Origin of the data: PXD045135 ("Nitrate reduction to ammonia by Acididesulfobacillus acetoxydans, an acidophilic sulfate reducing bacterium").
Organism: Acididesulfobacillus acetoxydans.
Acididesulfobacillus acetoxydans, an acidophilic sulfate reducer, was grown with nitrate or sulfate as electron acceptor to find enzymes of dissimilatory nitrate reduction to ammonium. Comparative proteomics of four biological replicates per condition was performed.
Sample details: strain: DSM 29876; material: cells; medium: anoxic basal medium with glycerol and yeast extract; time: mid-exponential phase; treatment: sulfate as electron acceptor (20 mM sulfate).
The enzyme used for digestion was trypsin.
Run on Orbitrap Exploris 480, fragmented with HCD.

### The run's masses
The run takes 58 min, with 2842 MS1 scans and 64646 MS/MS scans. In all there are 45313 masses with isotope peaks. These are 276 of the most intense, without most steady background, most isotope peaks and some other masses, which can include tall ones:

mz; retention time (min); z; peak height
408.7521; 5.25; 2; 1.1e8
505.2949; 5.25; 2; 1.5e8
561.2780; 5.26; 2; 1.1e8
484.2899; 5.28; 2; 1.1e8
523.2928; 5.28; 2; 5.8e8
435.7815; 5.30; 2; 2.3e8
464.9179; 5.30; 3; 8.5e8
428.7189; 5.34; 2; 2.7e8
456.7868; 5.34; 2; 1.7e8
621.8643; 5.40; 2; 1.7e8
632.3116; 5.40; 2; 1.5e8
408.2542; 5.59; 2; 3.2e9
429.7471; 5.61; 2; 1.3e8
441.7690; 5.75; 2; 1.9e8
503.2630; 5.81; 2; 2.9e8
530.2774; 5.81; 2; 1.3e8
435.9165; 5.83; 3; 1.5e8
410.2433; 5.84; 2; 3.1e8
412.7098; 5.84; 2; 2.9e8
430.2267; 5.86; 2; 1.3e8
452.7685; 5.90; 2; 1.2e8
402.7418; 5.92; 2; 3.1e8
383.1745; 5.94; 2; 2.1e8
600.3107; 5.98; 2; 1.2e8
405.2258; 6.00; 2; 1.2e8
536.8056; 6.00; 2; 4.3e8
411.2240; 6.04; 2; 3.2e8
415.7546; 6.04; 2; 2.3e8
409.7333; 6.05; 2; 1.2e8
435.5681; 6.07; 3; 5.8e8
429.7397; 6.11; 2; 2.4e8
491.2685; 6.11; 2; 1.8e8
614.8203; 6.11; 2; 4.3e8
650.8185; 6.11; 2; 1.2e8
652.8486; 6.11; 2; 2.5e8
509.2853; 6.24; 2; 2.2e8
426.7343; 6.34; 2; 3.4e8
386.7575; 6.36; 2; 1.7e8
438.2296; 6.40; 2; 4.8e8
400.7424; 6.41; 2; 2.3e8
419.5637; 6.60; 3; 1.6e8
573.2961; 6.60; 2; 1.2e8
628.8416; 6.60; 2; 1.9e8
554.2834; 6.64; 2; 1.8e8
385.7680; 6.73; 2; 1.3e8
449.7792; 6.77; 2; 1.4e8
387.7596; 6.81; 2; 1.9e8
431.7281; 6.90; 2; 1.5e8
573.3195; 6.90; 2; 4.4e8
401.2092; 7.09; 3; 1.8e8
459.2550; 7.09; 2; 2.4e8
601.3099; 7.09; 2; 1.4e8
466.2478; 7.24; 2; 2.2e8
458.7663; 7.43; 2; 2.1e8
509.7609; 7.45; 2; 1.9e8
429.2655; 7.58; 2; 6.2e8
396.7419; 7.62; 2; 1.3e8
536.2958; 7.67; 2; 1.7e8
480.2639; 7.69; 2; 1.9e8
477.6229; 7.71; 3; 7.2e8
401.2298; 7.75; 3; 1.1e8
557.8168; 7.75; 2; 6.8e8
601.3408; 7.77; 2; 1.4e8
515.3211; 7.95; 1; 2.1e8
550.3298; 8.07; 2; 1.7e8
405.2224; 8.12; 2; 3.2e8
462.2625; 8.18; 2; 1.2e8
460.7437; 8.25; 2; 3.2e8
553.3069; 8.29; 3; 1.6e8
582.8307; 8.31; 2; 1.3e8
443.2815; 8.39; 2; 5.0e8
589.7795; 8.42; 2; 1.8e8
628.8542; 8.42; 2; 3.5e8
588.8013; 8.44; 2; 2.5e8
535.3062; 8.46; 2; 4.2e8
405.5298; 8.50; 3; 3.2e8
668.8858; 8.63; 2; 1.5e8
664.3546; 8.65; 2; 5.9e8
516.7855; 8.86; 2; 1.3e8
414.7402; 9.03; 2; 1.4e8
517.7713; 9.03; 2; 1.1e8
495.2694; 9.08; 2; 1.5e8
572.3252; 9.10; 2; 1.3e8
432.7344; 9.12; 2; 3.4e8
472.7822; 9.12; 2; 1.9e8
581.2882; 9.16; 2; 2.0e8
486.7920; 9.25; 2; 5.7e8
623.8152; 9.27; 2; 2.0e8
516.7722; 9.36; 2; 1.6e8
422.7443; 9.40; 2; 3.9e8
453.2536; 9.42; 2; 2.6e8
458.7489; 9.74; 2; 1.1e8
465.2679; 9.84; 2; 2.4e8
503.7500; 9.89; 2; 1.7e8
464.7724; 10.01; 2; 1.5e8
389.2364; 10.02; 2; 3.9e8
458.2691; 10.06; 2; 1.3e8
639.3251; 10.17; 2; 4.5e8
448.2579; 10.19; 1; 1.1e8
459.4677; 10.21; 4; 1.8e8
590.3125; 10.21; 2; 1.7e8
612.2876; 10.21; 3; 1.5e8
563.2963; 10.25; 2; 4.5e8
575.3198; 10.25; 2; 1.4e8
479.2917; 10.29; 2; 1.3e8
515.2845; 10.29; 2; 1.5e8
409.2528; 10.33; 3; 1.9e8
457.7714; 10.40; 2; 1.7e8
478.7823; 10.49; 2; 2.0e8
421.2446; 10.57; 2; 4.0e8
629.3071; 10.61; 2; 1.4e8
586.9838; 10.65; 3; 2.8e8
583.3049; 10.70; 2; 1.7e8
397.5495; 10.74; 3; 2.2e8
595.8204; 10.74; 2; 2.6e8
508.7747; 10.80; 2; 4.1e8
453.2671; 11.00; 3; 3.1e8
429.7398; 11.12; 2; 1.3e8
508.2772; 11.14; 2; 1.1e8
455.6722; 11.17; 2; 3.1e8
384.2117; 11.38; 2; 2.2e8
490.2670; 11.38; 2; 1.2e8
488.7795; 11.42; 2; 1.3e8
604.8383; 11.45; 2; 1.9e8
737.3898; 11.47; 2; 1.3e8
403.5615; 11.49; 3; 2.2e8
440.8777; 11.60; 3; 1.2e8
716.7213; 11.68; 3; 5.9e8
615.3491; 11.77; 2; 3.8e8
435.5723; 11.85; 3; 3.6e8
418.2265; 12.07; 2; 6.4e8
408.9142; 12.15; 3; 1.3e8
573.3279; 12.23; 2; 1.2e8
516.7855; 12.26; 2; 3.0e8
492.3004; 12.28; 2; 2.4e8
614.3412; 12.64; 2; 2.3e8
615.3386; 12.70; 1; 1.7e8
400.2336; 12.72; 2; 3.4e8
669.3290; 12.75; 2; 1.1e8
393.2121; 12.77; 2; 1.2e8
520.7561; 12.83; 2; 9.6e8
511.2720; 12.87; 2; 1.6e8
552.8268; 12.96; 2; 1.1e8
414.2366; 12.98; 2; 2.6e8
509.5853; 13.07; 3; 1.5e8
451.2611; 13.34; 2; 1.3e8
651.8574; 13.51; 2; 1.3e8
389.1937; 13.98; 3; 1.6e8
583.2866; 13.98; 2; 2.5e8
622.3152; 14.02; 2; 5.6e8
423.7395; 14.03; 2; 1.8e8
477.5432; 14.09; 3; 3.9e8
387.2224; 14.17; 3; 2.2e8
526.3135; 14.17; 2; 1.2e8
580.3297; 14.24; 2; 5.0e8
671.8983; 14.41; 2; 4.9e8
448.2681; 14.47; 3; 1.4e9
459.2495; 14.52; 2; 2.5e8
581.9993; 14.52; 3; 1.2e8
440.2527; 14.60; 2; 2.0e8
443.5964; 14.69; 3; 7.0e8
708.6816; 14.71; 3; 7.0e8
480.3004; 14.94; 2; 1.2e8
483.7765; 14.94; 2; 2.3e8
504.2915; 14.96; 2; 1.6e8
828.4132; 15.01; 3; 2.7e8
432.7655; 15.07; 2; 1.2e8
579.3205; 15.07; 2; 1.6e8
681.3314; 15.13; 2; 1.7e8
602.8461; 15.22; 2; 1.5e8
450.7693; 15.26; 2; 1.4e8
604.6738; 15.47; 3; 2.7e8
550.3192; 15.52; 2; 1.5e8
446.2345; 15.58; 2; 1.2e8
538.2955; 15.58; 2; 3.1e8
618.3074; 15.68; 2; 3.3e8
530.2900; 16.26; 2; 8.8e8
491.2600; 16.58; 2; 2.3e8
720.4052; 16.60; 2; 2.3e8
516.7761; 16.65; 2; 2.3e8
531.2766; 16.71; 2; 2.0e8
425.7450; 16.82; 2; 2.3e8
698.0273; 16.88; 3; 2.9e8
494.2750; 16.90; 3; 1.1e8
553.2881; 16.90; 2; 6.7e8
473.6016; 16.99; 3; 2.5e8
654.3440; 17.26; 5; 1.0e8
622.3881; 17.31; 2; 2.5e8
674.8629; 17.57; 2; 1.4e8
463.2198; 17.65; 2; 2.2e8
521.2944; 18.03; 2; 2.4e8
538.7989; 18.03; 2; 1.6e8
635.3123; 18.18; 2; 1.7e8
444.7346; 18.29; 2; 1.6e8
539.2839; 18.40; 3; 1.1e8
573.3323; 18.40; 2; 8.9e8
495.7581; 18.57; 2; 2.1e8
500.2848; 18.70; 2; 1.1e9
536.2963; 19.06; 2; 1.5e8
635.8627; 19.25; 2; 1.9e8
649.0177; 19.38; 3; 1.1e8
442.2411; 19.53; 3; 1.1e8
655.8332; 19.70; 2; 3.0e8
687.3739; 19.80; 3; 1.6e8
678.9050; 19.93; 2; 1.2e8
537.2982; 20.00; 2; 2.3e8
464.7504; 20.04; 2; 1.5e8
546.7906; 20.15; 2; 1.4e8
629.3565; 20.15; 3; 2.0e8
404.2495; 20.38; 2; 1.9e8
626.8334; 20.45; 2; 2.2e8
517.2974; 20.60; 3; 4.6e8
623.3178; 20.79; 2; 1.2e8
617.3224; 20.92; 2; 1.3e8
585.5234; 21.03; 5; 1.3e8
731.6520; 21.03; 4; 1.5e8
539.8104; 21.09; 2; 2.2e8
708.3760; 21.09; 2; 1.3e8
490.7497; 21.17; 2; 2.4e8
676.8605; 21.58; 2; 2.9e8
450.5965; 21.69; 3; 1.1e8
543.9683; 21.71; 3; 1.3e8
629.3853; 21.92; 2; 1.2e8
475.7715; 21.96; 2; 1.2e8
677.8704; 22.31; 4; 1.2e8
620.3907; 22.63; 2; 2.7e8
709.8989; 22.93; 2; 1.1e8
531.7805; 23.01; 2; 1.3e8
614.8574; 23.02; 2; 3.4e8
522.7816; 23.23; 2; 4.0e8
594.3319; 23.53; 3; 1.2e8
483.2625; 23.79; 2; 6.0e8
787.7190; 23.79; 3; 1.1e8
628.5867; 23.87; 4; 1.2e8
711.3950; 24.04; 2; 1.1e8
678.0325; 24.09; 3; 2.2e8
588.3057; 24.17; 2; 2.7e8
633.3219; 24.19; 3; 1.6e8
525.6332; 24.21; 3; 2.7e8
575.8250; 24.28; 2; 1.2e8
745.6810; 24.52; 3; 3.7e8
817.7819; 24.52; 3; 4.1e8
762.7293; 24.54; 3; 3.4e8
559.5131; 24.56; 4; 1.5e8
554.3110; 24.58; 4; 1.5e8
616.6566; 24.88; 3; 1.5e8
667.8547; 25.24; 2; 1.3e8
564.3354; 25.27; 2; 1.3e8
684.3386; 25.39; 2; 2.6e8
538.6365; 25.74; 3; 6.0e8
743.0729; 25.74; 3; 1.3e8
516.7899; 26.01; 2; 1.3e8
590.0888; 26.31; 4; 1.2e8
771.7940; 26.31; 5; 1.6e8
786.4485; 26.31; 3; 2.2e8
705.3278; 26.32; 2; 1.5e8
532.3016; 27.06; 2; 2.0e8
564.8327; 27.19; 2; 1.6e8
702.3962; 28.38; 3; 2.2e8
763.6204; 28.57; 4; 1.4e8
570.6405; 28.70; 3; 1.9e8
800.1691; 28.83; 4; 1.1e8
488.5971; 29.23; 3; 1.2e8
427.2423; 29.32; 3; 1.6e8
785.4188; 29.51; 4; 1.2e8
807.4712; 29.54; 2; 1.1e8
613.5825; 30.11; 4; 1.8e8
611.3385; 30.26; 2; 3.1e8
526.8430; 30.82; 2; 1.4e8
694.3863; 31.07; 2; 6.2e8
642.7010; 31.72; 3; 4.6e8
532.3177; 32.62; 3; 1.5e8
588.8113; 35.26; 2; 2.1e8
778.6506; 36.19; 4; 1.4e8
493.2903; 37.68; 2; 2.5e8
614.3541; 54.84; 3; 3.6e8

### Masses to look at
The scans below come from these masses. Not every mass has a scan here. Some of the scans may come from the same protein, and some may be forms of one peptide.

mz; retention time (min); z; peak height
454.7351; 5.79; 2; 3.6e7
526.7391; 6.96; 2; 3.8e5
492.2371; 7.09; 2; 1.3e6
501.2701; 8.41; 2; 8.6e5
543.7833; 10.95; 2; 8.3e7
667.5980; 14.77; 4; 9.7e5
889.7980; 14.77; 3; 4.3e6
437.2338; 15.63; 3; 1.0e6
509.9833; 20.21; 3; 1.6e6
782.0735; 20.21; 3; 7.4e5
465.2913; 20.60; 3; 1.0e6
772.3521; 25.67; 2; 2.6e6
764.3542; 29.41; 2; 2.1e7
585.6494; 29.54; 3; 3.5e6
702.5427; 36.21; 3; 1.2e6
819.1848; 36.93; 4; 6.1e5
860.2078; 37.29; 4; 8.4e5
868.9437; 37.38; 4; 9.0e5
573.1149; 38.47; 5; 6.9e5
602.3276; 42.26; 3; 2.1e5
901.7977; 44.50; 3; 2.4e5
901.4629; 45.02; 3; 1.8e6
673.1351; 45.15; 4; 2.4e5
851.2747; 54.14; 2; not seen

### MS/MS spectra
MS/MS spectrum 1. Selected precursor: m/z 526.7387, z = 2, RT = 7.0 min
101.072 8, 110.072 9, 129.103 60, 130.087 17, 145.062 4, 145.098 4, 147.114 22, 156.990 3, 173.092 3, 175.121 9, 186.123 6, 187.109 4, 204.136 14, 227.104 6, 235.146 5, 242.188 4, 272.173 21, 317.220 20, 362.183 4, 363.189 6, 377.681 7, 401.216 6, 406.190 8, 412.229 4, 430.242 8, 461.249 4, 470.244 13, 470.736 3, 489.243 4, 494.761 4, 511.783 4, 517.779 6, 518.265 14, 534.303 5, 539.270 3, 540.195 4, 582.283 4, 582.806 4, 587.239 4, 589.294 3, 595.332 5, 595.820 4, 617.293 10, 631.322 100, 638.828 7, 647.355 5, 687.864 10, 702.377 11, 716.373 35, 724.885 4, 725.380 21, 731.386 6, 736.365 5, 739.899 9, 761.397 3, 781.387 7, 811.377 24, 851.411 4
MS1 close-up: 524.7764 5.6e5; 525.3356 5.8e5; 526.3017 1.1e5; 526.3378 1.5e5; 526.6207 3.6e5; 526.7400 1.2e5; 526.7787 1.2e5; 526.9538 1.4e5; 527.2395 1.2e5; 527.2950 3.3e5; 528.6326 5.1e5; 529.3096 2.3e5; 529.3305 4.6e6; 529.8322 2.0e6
Possible identities:
#1 GSGDFAGEQGK 0.90
Protein: Fe-S oxidoreductase (DEACI_1333, A0A8S0X4B5)
Ions assigned: 129.103: y_1-18; 147.114: y_1; 130.087: y_1-17; 518.265: y_5; 204.136: y_2; 101.072: imm Q; 186.123: y_2-18; 736.365: y_7; 187.109: y_2-17; 145.062: b_2; 589.294: y_6

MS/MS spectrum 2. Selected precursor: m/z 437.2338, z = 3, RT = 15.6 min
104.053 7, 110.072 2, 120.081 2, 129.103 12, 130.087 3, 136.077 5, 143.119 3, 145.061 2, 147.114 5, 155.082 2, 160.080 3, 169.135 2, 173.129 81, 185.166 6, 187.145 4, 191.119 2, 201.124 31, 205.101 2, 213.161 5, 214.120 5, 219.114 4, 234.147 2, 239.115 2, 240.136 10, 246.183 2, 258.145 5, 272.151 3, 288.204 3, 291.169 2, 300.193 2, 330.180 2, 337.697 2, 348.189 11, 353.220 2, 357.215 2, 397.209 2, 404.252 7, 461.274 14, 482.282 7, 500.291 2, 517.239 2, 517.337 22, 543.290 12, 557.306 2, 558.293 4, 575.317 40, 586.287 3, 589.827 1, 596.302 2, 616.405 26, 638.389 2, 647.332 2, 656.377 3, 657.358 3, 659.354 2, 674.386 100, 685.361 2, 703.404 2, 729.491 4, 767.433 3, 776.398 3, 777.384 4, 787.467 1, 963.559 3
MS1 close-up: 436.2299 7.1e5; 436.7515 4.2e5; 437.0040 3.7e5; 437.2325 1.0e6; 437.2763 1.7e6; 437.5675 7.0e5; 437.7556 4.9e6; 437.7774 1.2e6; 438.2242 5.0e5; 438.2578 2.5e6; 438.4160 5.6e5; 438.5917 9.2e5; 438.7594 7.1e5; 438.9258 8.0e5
Possible identities:
#1 MTNPVELKYSK 0.90
Protein: Glycine cleavage system H protein (gcvH, A0A8S0VYB5)
Ions assigned: 129.103: y_1-18; 104.053: imm M; 482.282: y_8^2+; 147.114: y_1; 136.077: imm Y; 963.559: y_8; 130.087: y_1-17; 767.433: y_6; 234.147: y_2; 397.209: y_3; 638.389: y_5; 205.101: a_2; 589.827: y_10^2+

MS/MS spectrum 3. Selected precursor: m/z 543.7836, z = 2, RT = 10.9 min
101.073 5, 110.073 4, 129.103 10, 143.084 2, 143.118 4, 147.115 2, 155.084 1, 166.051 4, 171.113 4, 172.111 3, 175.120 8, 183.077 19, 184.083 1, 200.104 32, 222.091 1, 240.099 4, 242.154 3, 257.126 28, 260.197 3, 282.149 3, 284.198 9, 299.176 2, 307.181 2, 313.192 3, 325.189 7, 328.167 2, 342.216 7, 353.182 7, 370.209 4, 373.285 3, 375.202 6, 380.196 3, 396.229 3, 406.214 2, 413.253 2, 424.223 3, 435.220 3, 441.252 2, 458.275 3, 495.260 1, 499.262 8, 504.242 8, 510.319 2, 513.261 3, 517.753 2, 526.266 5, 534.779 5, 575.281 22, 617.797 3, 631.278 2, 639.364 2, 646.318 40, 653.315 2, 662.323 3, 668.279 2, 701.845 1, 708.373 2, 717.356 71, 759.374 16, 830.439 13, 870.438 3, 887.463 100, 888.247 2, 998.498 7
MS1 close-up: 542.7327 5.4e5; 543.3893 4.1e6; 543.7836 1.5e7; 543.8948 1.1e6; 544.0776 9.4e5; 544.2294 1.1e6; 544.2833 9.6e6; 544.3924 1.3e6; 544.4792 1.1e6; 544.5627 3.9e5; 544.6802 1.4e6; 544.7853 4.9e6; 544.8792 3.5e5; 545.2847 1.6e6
Possible identities:
#1 AQGLAAAEAER 0.99
Protein: Flotillin, C-terminal domain protein (DEACI_0823, A0A8S0WWC2)
Ions assigned: 887.463: y_9; 717.356: y_7; 646.318: y_6; 200.104: b_2; 257.126: b_3; 575.281: y_5; 183.077: b_2-17; 830.439: y_8; 175.120: y_1; 499.262: y_10-18^2+; 504.242: y_4; 998.498: y_10-17; 342.216: a_4; 353.182: b_4-17; 375.202: y_3; 534.779: parent-18^2+; 370.209: b_4; 143.118: internal-GL-28; 240.099: b_3-17; 171.113: internal-GL; 870.438: y_9-17; 424.223: b_5-17; 172.111: a_2; 441.252: b_5; 143.084: internal-AA; 413.253: a_5; 495.260: b_6-17

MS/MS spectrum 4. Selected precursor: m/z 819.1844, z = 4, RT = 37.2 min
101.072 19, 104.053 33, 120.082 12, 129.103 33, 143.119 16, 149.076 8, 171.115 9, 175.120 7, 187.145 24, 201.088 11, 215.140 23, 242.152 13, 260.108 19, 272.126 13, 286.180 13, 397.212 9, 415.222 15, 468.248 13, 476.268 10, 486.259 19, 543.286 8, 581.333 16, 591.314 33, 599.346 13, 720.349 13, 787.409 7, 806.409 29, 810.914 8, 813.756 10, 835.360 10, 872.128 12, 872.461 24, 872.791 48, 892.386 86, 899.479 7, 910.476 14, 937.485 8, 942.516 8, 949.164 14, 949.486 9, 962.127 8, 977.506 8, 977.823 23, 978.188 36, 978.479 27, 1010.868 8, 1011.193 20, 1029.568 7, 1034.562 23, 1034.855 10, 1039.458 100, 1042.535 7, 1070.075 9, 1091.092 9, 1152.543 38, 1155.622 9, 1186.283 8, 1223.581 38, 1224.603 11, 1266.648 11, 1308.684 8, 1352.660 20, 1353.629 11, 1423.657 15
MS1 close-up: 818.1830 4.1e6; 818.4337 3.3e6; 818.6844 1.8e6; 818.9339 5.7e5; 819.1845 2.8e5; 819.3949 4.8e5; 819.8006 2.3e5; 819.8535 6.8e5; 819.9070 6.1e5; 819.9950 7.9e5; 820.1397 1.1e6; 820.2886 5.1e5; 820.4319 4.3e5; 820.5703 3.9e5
Possible identities: unassigned
A peptide near this m/z would explain some peaks: TLAEALFGDEDAMVR, charge 2, m/z 819.39; its peaks: 175.120: y_1; 215.140: b_2; 415.222: b_4; 476.268: y_4; 486.259: b_5; 835.360: y_7; 892.386: y_8; 1039.458: y_9; 1423.657: y_13

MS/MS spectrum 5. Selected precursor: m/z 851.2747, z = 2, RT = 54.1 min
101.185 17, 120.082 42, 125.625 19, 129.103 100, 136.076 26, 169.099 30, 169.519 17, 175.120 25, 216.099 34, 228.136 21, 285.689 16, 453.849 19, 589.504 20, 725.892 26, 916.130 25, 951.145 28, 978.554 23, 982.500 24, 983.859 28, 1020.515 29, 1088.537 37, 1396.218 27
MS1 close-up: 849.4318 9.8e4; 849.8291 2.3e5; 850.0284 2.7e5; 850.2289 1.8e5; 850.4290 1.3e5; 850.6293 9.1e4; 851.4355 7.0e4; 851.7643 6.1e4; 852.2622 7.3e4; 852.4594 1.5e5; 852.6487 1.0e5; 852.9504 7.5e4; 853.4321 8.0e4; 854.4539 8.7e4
Possible identities: unassigned

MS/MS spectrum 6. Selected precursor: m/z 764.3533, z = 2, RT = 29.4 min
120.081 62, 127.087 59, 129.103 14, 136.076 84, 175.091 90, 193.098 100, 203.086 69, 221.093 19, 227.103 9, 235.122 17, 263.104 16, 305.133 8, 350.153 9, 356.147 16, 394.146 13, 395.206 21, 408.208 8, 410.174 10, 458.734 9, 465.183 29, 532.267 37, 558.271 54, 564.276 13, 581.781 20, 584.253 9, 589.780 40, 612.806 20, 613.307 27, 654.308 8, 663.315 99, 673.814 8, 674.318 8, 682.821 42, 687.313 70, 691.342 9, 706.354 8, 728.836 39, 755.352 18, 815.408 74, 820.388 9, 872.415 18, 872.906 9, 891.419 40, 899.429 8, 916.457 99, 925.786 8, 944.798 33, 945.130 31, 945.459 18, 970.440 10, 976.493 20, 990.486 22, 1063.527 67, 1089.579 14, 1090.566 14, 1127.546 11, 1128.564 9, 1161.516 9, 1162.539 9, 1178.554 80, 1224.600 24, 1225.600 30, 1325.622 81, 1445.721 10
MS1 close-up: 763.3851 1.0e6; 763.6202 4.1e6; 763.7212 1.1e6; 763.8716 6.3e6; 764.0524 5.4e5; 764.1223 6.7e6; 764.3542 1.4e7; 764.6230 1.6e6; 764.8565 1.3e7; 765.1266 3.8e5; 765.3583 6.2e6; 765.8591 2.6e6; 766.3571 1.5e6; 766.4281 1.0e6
Possible identities:
#1 AMFDFTKEYGRY 0.99
Protein: Uroporphyrinogen decarboxylase (DEACI_1425, A0A8S0WF84)
Ions assigned: 916.457: y_7; 663.315: y_10^2+; 175.091: a_2; 136.076: imm Y; 1325.622: y_10; 1178.554: y_9; 815.408: y_6; 687.313: y_5; 203.086: b_2; 1063.527: y_8; 120.081: imm F; 558.271: y_4; 589.780: y_9^2+; 728.836: y_11^2+; 532.267: y_8^2+; 465.183: b_4; 395.206: y_3; 755.352: parent-18^2+; 263.104: internal-FD; 394.146: internal-MFD; 970.440: b_8; 410.174: internal-FDF; 350.153: b_3; 458.734: y_7^2+; 674.318: b_11^2+ 13C; 673.814: b_11^2+; 654.308: y_10-18^2+; 408.208: y_6^2+; 899.429: y_7-17
Apparently also in the isolation window: GYGGGVIGRYTDLPEEYPHVAEFHTMR, charge 4, m/z 763.62; its peaks: 221.093: b_2; 691.342: y_5; 891.419: y_7; 990.486: y_8; 1127.546: y_9; 1224.600: y_10

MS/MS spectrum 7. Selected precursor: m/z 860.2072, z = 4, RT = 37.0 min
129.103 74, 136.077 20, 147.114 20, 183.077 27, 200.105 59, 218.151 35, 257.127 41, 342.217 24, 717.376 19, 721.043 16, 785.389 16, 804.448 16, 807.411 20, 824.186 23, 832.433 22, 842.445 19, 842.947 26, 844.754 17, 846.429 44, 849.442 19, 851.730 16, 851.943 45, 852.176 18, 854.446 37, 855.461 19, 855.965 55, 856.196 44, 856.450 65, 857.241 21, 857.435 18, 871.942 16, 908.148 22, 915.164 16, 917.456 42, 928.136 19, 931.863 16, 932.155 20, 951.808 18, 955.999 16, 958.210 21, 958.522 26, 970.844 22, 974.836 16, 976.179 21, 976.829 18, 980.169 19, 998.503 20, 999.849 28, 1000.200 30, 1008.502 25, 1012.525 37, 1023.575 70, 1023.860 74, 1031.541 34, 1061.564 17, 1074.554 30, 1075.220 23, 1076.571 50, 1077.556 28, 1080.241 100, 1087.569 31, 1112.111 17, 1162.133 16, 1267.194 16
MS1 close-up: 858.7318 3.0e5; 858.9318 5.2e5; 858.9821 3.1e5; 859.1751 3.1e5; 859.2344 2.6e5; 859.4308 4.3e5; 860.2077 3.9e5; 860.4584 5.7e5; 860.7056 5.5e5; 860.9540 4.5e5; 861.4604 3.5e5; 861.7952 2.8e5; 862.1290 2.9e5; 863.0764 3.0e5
Possible identities:
#1 AQGLAAAEAERAAGMARADVLKAQGLAEAEAVEAK 0.90
Protein: Flotillin, C-terminal domain protein (DEACI_0823, A0A8S0WWC2)
Ions assigned: 1080.241: y_33^3+; 129.103: y_1-18; 200.105: b_2; 1076.571: b_22^2+; 846.429: y_8; 917.456: y_9; 257.127: b_3; 1012.525: b_21^2+; 218.151: y_2; 1087.569: y_11; 1077.556: y_21-17^2+; 999.849: y_30^3+; 183.077: b_2-17; 976.179: y_29^3+; 147.114: y_1; 842.445: y_34^4+; 717.376: y_7; 1112.111: b_23^2+; 955.999: b_20^2+

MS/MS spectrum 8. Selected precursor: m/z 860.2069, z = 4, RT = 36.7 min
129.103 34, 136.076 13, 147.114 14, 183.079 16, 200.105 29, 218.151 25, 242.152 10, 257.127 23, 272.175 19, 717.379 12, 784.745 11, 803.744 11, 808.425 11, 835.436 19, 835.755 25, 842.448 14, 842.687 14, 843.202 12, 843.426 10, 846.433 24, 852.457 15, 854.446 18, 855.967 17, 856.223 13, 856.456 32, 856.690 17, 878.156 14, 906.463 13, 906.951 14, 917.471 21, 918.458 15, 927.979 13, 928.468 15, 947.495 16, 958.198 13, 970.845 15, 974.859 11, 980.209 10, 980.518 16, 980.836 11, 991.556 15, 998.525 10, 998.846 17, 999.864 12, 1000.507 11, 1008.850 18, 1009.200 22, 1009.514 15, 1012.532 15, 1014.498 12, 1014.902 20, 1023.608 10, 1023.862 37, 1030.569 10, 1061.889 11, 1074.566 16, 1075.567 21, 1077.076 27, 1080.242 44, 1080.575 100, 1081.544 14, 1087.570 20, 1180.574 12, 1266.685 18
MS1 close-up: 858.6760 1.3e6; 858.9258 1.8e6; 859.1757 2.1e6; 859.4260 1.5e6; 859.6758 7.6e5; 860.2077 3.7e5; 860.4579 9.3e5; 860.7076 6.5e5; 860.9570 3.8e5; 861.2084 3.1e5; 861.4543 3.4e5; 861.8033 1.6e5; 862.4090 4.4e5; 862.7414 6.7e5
The same precursor as scan 7 and at about the same time. The peaks in common include that scan's y_2, y_7, y_8, y_9, y_11, y_30^3+, y_33^3+ and y_34^4+.
Possible identities:
#1 AQGLAAAEAERAAGMARADVLKAQGLAEAEAVEAK 0.90
Protein: Flotillin, C-terminal domain protein (DEACI_0823, A0A8S0WWC2)
Ions assigned: 1080.575: y_33^3+ 13C; 1080.242: y_33^3+; 129.103: y_1-18; 200.105: b_2; 1077.076: y_21-18^2+; 218.151: y_2; 846.433: y_8; 257.127: b_3; 917.471: y_9; 1087.570: y_11; 855.967: parent-17^4+; 183.079: b_2-17; 1012.532: b_21^2+; 842.448: y_34^4+; 147.114: y_1; 856.223: parent-17^4+ 13C; 906.463: b_19^2+; 999.864: y_30^3+; 717.379: y_7; 1030.569: y_10; 242.152: internal-GLA

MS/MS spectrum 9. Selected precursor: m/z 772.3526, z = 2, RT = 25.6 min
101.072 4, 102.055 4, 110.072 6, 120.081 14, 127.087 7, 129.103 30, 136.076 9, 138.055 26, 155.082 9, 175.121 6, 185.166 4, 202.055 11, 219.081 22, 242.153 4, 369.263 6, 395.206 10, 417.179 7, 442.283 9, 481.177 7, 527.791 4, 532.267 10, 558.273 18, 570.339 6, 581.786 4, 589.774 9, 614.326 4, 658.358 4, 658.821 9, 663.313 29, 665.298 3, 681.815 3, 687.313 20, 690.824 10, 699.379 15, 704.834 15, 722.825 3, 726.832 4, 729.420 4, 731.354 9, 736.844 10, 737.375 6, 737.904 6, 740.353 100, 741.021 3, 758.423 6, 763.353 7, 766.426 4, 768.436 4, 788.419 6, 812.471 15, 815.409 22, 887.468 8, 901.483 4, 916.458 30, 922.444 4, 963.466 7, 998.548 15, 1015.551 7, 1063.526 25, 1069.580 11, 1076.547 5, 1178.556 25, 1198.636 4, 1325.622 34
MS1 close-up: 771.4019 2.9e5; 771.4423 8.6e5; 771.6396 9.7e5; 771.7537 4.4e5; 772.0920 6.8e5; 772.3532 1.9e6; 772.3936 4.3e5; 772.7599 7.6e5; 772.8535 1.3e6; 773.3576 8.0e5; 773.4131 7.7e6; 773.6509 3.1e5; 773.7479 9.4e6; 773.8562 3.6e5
Compared with scan 6, the neutral mass is about 16.00 Da heavier. Shared peaks include scan 6's y_5, y_6, y_7, y_8, y_8^2+, y_9, y_10 and y_10^2+. Shifted by that mass, divided by the ion's charge: scan 6's b_2 to 219.081, b_4 to 481.177, b_11^2+ to 681.815.
Possible identities:
#1 AM[+15.9949]FDFTKEYGRY 0.99
Protein: Uroporphyrinogen decarboxylase (DEACI_1425, A0A8S0WF84)
Ions assigned: 740.353: parent-64^2+; 1325.622: y_10; 916.458: y_7; 663.313: y_10^2+; 1178.556: y_9; 1063.526: y_8; 219.081: b_2; 815.409: y_6; 687.313: y_5; 558.273: y_4; 120.081: imm F; 395.206: y_3; 532.267: y_8^2+; 155.082: b_2-64; 136.076: imm Y; 481.177: b_4; 763.353: parent-18^2+; 417.179: b_4-64; 102.055: imm E; 681.815: b_11^2+; 665.298: b_6-64

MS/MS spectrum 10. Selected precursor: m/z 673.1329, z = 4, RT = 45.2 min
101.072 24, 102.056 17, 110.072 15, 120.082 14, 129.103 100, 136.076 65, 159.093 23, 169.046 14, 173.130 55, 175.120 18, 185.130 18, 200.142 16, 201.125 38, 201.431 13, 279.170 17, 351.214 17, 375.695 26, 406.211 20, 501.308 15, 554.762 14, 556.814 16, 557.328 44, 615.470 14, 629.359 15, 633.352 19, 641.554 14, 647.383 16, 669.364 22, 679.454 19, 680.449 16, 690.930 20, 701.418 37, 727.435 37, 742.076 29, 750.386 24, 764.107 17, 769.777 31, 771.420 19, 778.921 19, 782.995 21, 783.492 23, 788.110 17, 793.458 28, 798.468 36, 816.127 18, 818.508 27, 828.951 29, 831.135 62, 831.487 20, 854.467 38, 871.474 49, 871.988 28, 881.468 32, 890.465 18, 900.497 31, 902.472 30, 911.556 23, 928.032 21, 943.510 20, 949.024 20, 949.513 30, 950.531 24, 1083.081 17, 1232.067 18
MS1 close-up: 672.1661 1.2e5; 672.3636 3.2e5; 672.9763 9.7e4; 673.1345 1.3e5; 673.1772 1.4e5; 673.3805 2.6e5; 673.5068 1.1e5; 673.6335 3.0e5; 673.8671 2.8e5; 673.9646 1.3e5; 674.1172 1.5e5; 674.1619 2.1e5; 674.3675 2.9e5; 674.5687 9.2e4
Possible identities:
#1 AKAYQNYSQAAILDKLLAGLPELAK 0.90
Protein: Flotillin, C-terminal domain protein (DEACI_0823, A0A8S0WWC2)
Ions assigned: 129.103: y_1-18; 136.076: imm Y; 557.328: y_5; 201.125: y_2-17; 727.435: y_7; 798.468: y_8; 881.468: b_16-17^2+; 818.508: y_16^2+; 101.072: imm Q; 911.556: y_9; 783.492: y_15^2+ 13C; 782.995: y_15^2+; 690.930: y_13^2+; 279.170: y_5^2+; 102.056: imm E; 200.142: b_2; 554.762: b_10-17^2+

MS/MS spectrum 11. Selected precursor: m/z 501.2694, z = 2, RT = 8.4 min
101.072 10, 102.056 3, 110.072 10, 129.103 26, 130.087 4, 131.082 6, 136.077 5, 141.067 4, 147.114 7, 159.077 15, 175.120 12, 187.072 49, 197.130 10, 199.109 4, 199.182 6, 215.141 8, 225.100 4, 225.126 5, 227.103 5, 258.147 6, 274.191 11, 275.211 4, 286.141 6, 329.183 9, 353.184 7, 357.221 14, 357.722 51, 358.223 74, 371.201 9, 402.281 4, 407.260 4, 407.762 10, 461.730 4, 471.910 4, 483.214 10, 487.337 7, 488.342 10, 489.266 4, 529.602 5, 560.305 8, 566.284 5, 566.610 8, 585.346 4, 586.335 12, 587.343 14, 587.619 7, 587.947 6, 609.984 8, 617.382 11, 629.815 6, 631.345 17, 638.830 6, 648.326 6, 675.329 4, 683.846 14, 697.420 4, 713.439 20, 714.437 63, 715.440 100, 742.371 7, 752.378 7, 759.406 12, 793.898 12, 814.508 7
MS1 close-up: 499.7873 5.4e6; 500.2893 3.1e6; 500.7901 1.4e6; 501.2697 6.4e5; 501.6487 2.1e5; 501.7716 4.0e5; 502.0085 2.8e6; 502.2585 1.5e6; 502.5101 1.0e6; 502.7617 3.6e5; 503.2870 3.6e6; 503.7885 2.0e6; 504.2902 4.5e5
Possible identities:
#1 ELQAADVQK 0.90
Protein: Cytochrome d ubiquinol oxidase subunit 1 (DEACI_2855, A0A8S0WGT6)
Ions assigned: 129.103: y_1-18; 631.345: y_6; 357.221: y_3-17; 759.406: y_7; 101.072: imm Q; 371.201: y_7-18^2+; 215.141: a_2; 560.305: y_5; 742.371: y_7-17; 147.114: y_1; 353.184: b_3-18; 258.147: y_2-17; 225.126: b_2-18; 130.087: y_1-17; 489.266: y_4; 102.056: a_1

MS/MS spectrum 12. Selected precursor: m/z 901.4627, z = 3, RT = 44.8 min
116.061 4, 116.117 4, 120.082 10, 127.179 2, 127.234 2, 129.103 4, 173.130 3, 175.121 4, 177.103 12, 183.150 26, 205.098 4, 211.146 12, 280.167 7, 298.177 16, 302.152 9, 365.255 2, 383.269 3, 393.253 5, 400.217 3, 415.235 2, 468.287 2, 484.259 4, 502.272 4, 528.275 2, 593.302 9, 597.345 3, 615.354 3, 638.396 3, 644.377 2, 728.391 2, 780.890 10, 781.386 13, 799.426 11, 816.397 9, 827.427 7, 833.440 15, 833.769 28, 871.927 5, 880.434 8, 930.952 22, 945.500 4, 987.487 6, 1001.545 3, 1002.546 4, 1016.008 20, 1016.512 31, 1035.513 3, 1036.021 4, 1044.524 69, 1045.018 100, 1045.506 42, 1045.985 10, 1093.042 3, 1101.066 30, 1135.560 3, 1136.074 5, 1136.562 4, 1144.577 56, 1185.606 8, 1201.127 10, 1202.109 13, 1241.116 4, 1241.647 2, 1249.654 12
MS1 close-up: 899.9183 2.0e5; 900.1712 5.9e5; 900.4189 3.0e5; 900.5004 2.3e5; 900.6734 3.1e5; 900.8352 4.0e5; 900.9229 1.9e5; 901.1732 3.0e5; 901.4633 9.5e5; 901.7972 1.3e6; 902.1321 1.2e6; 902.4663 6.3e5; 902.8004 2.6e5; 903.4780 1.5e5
Possible identities:
#1 GFPLSLGGLTQAPYDTLGDYFRGTR 0.99
Protein: Uroporphyrinogen decarboxylase (DEACI_1425, A0A8S0WF84)
Ions assigned: 1045.018: y_19^2+ 13C; 1044.524: y_19^2+; 1144.577: y_21^2+; 1016.512: y_18^2+ 13C; 1101.066: y_20^2+; 183.150: internal-PL-28; 930.952: y_16^2+; 1016.008: y_18^2+; 298.177: internal-PLS; 781.386: y_13^2+ 13C; 177.103: a_2; 1249.654: y_23^2+; 211.146: internal-PL; 799.426: y_6; 1201.127: y_22^2+; 120.082: imm F; 780.890: y_13^2+; 593.302: y_10^2+; 302.152: b_3; 816.397: y_14^2+; 880.434: y_15^2+; 1185.606: y_10; 280.167: internal-PLS-18; 987.487: y_17^2+; 871.927: y_15-17^2+; 1136.074: y_21-17^2+; 502.272: b_5; 205.098: b_2; 484.259: b_5-18; 1036.021: y_19-17^2+; 1241.116: y_23-17^2+; 175.121: y_1; 400.217: y_6^2+; 615.354: b_6; 1135.560: y_21-18^2+; 1035.513: y_19-18^2+; 597.345: b_6-18; 468.287: internal-PLSLG; 415.235: b_4

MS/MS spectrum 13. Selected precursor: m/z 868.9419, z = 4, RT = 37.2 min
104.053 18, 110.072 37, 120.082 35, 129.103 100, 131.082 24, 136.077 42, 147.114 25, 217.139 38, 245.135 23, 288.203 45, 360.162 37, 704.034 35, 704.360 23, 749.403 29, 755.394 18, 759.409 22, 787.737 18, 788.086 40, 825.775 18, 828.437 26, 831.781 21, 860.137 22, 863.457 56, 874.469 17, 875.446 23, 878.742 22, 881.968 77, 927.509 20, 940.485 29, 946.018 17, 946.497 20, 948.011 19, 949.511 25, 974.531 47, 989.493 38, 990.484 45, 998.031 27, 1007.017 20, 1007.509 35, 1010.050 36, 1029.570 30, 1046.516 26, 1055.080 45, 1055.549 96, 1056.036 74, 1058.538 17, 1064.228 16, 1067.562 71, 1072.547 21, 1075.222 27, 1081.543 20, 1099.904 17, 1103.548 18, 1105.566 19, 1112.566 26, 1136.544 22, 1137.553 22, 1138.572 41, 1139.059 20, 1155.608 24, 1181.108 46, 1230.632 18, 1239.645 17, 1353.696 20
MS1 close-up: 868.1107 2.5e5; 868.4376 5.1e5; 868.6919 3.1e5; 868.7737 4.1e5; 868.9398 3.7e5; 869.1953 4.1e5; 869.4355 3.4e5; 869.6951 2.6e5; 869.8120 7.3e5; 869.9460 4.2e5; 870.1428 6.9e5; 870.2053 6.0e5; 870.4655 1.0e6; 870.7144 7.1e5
Possible identities: unknown

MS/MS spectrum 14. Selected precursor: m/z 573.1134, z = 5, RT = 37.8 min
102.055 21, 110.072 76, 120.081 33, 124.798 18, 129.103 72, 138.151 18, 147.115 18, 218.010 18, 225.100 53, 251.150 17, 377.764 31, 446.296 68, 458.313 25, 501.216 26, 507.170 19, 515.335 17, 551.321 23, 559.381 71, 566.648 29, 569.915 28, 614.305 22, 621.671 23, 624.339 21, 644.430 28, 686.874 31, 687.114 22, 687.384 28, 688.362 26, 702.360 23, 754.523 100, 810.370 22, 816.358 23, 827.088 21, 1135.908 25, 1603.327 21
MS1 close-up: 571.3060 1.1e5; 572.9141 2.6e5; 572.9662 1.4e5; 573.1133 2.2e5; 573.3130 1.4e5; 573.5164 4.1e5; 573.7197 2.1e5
Possible identities: unidentified

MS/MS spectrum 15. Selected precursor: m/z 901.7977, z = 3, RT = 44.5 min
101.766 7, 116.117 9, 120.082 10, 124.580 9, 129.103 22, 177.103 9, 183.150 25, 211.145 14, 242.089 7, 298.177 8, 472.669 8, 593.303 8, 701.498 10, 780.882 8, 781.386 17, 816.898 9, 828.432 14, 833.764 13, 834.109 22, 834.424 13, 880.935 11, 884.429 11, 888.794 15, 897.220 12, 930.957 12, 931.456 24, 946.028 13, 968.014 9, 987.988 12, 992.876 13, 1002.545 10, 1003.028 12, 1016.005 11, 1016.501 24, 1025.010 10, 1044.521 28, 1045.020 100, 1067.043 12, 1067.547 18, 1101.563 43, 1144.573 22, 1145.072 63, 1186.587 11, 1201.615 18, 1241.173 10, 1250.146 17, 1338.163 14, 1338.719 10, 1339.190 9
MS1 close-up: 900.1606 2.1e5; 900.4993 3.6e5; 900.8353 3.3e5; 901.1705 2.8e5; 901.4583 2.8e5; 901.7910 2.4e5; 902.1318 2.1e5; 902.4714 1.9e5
Possible identities: no reliable match

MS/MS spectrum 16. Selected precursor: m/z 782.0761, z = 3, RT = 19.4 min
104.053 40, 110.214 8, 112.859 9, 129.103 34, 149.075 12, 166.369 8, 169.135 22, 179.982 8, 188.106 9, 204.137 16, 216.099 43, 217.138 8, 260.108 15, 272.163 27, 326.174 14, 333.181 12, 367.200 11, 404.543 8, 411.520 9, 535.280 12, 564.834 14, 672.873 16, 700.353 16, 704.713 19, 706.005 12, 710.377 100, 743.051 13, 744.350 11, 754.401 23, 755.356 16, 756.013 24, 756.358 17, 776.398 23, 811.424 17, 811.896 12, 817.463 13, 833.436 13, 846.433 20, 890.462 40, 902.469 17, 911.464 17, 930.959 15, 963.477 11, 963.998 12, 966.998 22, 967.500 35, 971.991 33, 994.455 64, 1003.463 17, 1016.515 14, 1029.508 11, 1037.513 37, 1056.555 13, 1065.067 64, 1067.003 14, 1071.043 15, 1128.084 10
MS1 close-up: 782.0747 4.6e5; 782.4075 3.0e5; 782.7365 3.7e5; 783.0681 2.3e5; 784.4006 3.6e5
Possible identities:
#1 TNPVELKYSKDHDWAKVEGK 0.90
Protein: Glycine cleavage system H protein (gcvH, A0A8S0VYB5)
Ions assigned: 710.377: y_18^3+; 1065.067: y_18^2+; 216.099: b_2; 967.500: y_16^2+ 13C; 129.103: y_1-18; 272.163: y_5-17^2+; 776.398: parent-17^3+; 966.998: y_16^2+; 902.469: y_15^2+; 204.137: y_2; 755.356: b_13-18^2+; 700.353: y_12^2+; 1071.043: b_18^2+; 1016.515: y_17^2+; 326.174: internal-PVE; 1056.555: y_18-17^2+; 817.463: y_7; 535.280: y_9^2+; 333.181: y_3; 188.106: a_2

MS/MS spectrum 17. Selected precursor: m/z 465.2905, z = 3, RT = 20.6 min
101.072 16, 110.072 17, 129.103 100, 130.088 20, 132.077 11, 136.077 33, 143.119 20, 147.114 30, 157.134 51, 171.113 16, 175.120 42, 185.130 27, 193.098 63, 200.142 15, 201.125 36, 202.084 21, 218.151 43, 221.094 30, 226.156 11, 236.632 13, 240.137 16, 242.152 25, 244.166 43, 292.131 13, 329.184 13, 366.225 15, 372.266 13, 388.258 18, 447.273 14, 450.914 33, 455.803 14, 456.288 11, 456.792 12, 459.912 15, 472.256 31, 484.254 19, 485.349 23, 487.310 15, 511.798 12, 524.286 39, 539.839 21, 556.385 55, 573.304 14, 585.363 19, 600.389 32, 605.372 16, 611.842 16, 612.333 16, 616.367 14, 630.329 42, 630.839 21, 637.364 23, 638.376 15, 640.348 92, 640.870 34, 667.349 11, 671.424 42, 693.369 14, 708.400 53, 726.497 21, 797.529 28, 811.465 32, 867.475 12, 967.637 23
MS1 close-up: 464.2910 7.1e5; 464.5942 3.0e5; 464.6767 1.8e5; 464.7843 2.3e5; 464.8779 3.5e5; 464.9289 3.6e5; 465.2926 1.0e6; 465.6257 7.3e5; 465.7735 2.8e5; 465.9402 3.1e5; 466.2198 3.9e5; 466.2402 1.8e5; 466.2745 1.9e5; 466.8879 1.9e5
Possible identities:
#1 LANQGLAGLALKPK 0.99
Protein: PucR C-terminal helix-turn-helix domain protein (DEACI_1609, A0A8S0XB98)
Ions assigned: 129.103: y_1-18; 556.385: y_5; 157.134: a_2; 244.166: y_2; 147.114: y_1; 797.529: y_8; 185.130: b_2; 242.152: internal-GLA; 485.349: y_4; 967.637: y_10; 726.497: y_7; 539.839: y_11-17^2+; 130.088: y_1-17; 484.254: b_5; 101.072: imm Q; 605.372: y_12^2+; 372.266: y_3; 226.156: y_2-18

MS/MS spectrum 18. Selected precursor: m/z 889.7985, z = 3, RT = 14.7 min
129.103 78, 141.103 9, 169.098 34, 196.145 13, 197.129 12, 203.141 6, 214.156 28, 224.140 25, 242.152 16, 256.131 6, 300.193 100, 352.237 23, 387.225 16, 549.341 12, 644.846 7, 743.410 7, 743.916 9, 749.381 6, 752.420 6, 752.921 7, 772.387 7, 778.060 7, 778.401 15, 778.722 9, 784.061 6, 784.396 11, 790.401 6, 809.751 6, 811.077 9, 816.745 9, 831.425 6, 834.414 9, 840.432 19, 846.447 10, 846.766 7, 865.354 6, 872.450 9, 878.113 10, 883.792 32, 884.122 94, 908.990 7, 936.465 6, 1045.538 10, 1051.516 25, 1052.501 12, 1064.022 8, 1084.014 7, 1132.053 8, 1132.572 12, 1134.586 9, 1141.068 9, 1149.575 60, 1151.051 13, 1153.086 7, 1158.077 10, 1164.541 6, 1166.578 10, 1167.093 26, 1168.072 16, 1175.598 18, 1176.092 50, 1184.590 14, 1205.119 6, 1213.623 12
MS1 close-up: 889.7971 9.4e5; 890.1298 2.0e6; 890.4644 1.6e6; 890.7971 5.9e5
Possible identities:
#1 QLKPVPAENRGDVVKSDSGESSSPAL 0.90
Protein: Flotillin, C-terminal domain protein (DEACI_0823, A0A8S0WWC2)
Ions assigned: 300.193: y_3; 884.122: parent-17^3+; 1149.575: y_23^2+; 1176.092: b_23-17^2+; 169.098: internal-PA; 883.792: parent-18^3+; 214.156: a_2; 1051.516: y_21^2+; 224.140: b_2-18; 352.237: b_3-18; 1175.598: b_23-18^2+; 242.152: b_2; 387.225: y_4; 1184.590: b_23^2+; 1213.623: y_24^2+; 549.341: b_5-17; 197.129: internal-PV; 1132.572: b_22-17^2+; 1045.538: b_20-17^2+; 141.103: internal-PA-28; 1141.068: b_22^2+; 743.916: b_14-17^2+; 1132.053: b_22-18^2+; 752.921: b_14^2+ 13C; 743.410: b_14-18^2+; 908.990: b_17-17^2+; 644.846: b_12-17^2+; 203.141: y_2; 256.131: internal-SPA; 752.420: b_14^2+; 1164.541: y_12; 1205.119: y_24-17^2+

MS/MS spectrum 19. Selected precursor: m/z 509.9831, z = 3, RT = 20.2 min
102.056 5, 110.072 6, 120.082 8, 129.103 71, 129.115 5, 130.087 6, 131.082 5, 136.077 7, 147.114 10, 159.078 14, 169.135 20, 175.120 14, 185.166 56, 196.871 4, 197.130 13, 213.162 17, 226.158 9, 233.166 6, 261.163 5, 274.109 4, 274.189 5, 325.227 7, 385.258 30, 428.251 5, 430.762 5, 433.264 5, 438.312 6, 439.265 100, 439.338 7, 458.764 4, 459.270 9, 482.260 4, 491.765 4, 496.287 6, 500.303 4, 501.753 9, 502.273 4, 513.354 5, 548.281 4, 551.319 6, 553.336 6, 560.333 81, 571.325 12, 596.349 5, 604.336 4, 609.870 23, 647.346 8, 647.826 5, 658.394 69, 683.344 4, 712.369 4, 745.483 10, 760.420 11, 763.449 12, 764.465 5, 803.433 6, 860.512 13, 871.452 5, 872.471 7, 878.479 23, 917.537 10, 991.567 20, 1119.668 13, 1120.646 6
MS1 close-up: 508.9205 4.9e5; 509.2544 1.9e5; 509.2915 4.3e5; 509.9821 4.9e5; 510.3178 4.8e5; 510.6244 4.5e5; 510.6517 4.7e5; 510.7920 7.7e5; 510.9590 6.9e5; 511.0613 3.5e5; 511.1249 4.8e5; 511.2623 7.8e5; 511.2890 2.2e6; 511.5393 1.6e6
Possible identities:
#1 LVPVKLDSYKPLR 0.99
Protein: FCD domain protein (DEACI_0522, A0A8S0W1U0)
Ions assigned: 439.265: y_11^3+; 560.333: y_9^2+; 658.394: y_11^2+; 185.166: a_2; 385.258: y_3; 878.479: y_7; 609.870: y_10^2+; 169.135: internal-VP-28; 991.567: y_8; 213.162: b_2; 175.120: y_1; 1119.668: y_9; 197.130: internal-VP; 763.449: y_6; 226.158: internal-KP; 136.077: imm Y; 325.227: internal-PVK; 553.336: internal-PVKLD; 496.287: y_8^2+; 438.312: internal-PVKL; 513.354: y_4; 129.115: imm R

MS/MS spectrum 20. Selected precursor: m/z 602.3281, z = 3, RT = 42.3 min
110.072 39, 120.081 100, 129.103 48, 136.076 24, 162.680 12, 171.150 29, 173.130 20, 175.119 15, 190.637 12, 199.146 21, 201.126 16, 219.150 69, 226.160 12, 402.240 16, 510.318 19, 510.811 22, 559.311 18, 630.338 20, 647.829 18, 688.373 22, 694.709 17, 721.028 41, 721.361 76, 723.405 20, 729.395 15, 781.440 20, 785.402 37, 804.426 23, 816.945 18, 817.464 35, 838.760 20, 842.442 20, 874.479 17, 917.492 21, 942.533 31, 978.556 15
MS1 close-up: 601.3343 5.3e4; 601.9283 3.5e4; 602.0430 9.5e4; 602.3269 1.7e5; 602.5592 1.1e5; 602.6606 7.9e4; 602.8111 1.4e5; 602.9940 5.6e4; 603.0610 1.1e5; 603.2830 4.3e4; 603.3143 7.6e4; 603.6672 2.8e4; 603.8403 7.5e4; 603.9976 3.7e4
Possible identities: unidentified

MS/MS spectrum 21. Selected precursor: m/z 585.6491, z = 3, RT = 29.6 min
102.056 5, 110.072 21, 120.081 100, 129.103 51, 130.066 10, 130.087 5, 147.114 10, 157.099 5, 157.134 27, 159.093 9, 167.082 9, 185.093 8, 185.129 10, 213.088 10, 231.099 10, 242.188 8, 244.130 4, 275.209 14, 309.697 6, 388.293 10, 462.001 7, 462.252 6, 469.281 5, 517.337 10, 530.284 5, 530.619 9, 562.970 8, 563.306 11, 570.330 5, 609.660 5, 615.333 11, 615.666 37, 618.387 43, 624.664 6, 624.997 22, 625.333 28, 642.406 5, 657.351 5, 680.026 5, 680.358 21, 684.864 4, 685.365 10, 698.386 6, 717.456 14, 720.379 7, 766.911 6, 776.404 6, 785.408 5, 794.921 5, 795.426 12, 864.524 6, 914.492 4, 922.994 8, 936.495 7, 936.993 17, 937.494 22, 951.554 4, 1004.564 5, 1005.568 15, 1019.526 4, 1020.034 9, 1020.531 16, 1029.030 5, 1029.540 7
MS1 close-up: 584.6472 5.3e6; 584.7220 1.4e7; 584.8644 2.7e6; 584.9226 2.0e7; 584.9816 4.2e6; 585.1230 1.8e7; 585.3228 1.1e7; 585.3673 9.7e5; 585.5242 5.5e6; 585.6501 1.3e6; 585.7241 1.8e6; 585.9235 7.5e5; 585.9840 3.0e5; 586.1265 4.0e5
Possible identities: unknown

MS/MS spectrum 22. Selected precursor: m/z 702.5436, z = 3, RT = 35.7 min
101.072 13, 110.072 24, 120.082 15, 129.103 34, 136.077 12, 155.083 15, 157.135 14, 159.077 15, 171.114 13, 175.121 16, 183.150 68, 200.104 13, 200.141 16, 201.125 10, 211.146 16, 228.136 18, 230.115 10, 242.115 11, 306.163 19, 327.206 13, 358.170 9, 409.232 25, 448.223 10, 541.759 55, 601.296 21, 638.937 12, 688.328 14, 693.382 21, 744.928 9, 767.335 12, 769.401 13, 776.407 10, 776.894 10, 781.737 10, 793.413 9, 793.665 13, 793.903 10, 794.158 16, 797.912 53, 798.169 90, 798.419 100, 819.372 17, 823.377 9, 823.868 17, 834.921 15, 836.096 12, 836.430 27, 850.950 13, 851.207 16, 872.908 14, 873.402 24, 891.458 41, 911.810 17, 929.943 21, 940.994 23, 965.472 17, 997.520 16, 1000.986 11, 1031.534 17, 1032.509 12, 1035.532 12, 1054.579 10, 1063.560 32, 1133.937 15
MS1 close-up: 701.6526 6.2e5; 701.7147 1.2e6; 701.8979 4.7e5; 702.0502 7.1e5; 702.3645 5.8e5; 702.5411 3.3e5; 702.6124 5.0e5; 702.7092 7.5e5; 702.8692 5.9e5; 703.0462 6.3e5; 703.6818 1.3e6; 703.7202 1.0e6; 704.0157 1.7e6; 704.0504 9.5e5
Possible identities: unidentified

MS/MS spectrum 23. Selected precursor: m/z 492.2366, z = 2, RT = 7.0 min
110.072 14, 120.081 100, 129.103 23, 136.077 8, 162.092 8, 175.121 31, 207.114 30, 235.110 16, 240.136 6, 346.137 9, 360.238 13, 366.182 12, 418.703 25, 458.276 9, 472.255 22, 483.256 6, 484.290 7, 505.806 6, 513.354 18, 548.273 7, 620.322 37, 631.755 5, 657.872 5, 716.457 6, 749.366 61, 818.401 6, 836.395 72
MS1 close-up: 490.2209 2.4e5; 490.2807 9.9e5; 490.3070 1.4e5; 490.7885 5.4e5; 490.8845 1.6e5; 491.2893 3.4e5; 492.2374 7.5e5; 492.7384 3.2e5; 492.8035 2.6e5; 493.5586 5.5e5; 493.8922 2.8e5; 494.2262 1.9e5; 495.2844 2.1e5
Possible identities:
#1 FSEEMGKR 0.99
Protein: Uroporphyrinogen decarboxylase (DEACI_1425, A0A8S0WF84)
Ions assigned: 120.081: imm F; 836.395: y_7; 749.366: y_6; 620.322: y_5; 175.121: y_1; 207.114: a_2; 418.703: y_7^2+; 235.110: b_2; 360.238: y_3; 366.182: y_6-18^2+

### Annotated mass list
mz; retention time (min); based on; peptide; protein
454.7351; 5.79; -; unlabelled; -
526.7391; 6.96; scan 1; GSGDFAGEQGK; Fe-S oxidoreductase (A0A8S0X4B5)
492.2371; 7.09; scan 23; FSEEMGKR; Uroporphyrinogen decarboxylase (A0A8S0WF84)
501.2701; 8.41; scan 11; ELQAADVQK; Cytochrome d ubiquinol oxidase subunit 1 (A0A8S0WGT6)
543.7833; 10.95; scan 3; AQGLAAAEAER; Flotillin, C-terminal domain protein (A0A8S0WWC2)
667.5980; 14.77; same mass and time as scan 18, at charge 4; QLKPVPAENRGDVVKSDSGESSSPAL; Flotillin, C-terminal domain protein (A0A8S0WWC2)
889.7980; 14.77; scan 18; QLKPVPAENRGDVVKSDSGESSSPAL; Flotillin, C-terminal domain protein (A0A8S0WWC2)
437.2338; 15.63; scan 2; MTNPVELKYSK; gcvH
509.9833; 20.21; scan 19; LVPVKLDSYKPLR; FCD domain protein (A0A8S0W1U0)
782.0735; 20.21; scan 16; TNPVELKYSKDHDWAKVEGK; gcvH
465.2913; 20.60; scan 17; LANQGLAGLALKPK; PucR C-terminal helix-turn-helix domain protein (A0A8S0XB98)
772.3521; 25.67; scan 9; AM[+15.9949]FDFTKEYGRY; Uroporphyrinogen decarboxylase (A0A8S0WF84)
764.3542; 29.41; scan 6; AMFDFTKEYGRY; Uroporphyrinogen decarboxylase (A0A8S0WF84)
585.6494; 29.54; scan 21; unlabelled; -
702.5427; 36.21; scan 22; unlabelled; -
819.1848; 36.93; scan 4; unlabelled; -
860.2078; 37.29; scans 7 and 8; AQGLAAAEAERAAGMARADVLKAQGLAEAEAVEAK; Flotillin, C-terminal domain protein (A0A8S0WWC2)
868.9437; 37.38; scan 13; unlabelled; -
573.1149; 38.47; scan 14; unlabelled; -
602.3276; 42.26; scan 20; unlabelled; -
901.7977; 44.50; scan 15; unlabelled; -
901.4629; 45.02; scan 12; GFPLSLGGLTQAPYDTLGDYFRGTR; Uroporphyrinogen decarboxylase (A0A8S0WF84)
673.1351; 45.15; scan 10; AKAYQNYSQAAILDKLLAGLPELAK; Flotillin, C-terminal domain protein (A0A8S0WWC2)
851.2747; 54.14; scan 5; unlabelled; -

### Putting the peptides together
- Scans 2 and 16: 2 peptides of Glycine cleavage system H protein (gcvH, A0A8S0VYB5). These scans cover residues 1-21 of its 129 residues.
- Scans 3, 7, 8, 10 and 18: 4 peptides of Flotillin, C-terminal domain protein (DEACI_0823, A0A8S0WWC2). These scans cover residues 364-423 and 479-504 of its 504 residues.
- Scans 6, 9, 12 and 23: 3 peptides of Uroporphyrinogen decarboxylase (DEACI_1425, A0A8S0WF84). These scans cover residues 194-226 and 402-413 of its 413 residues.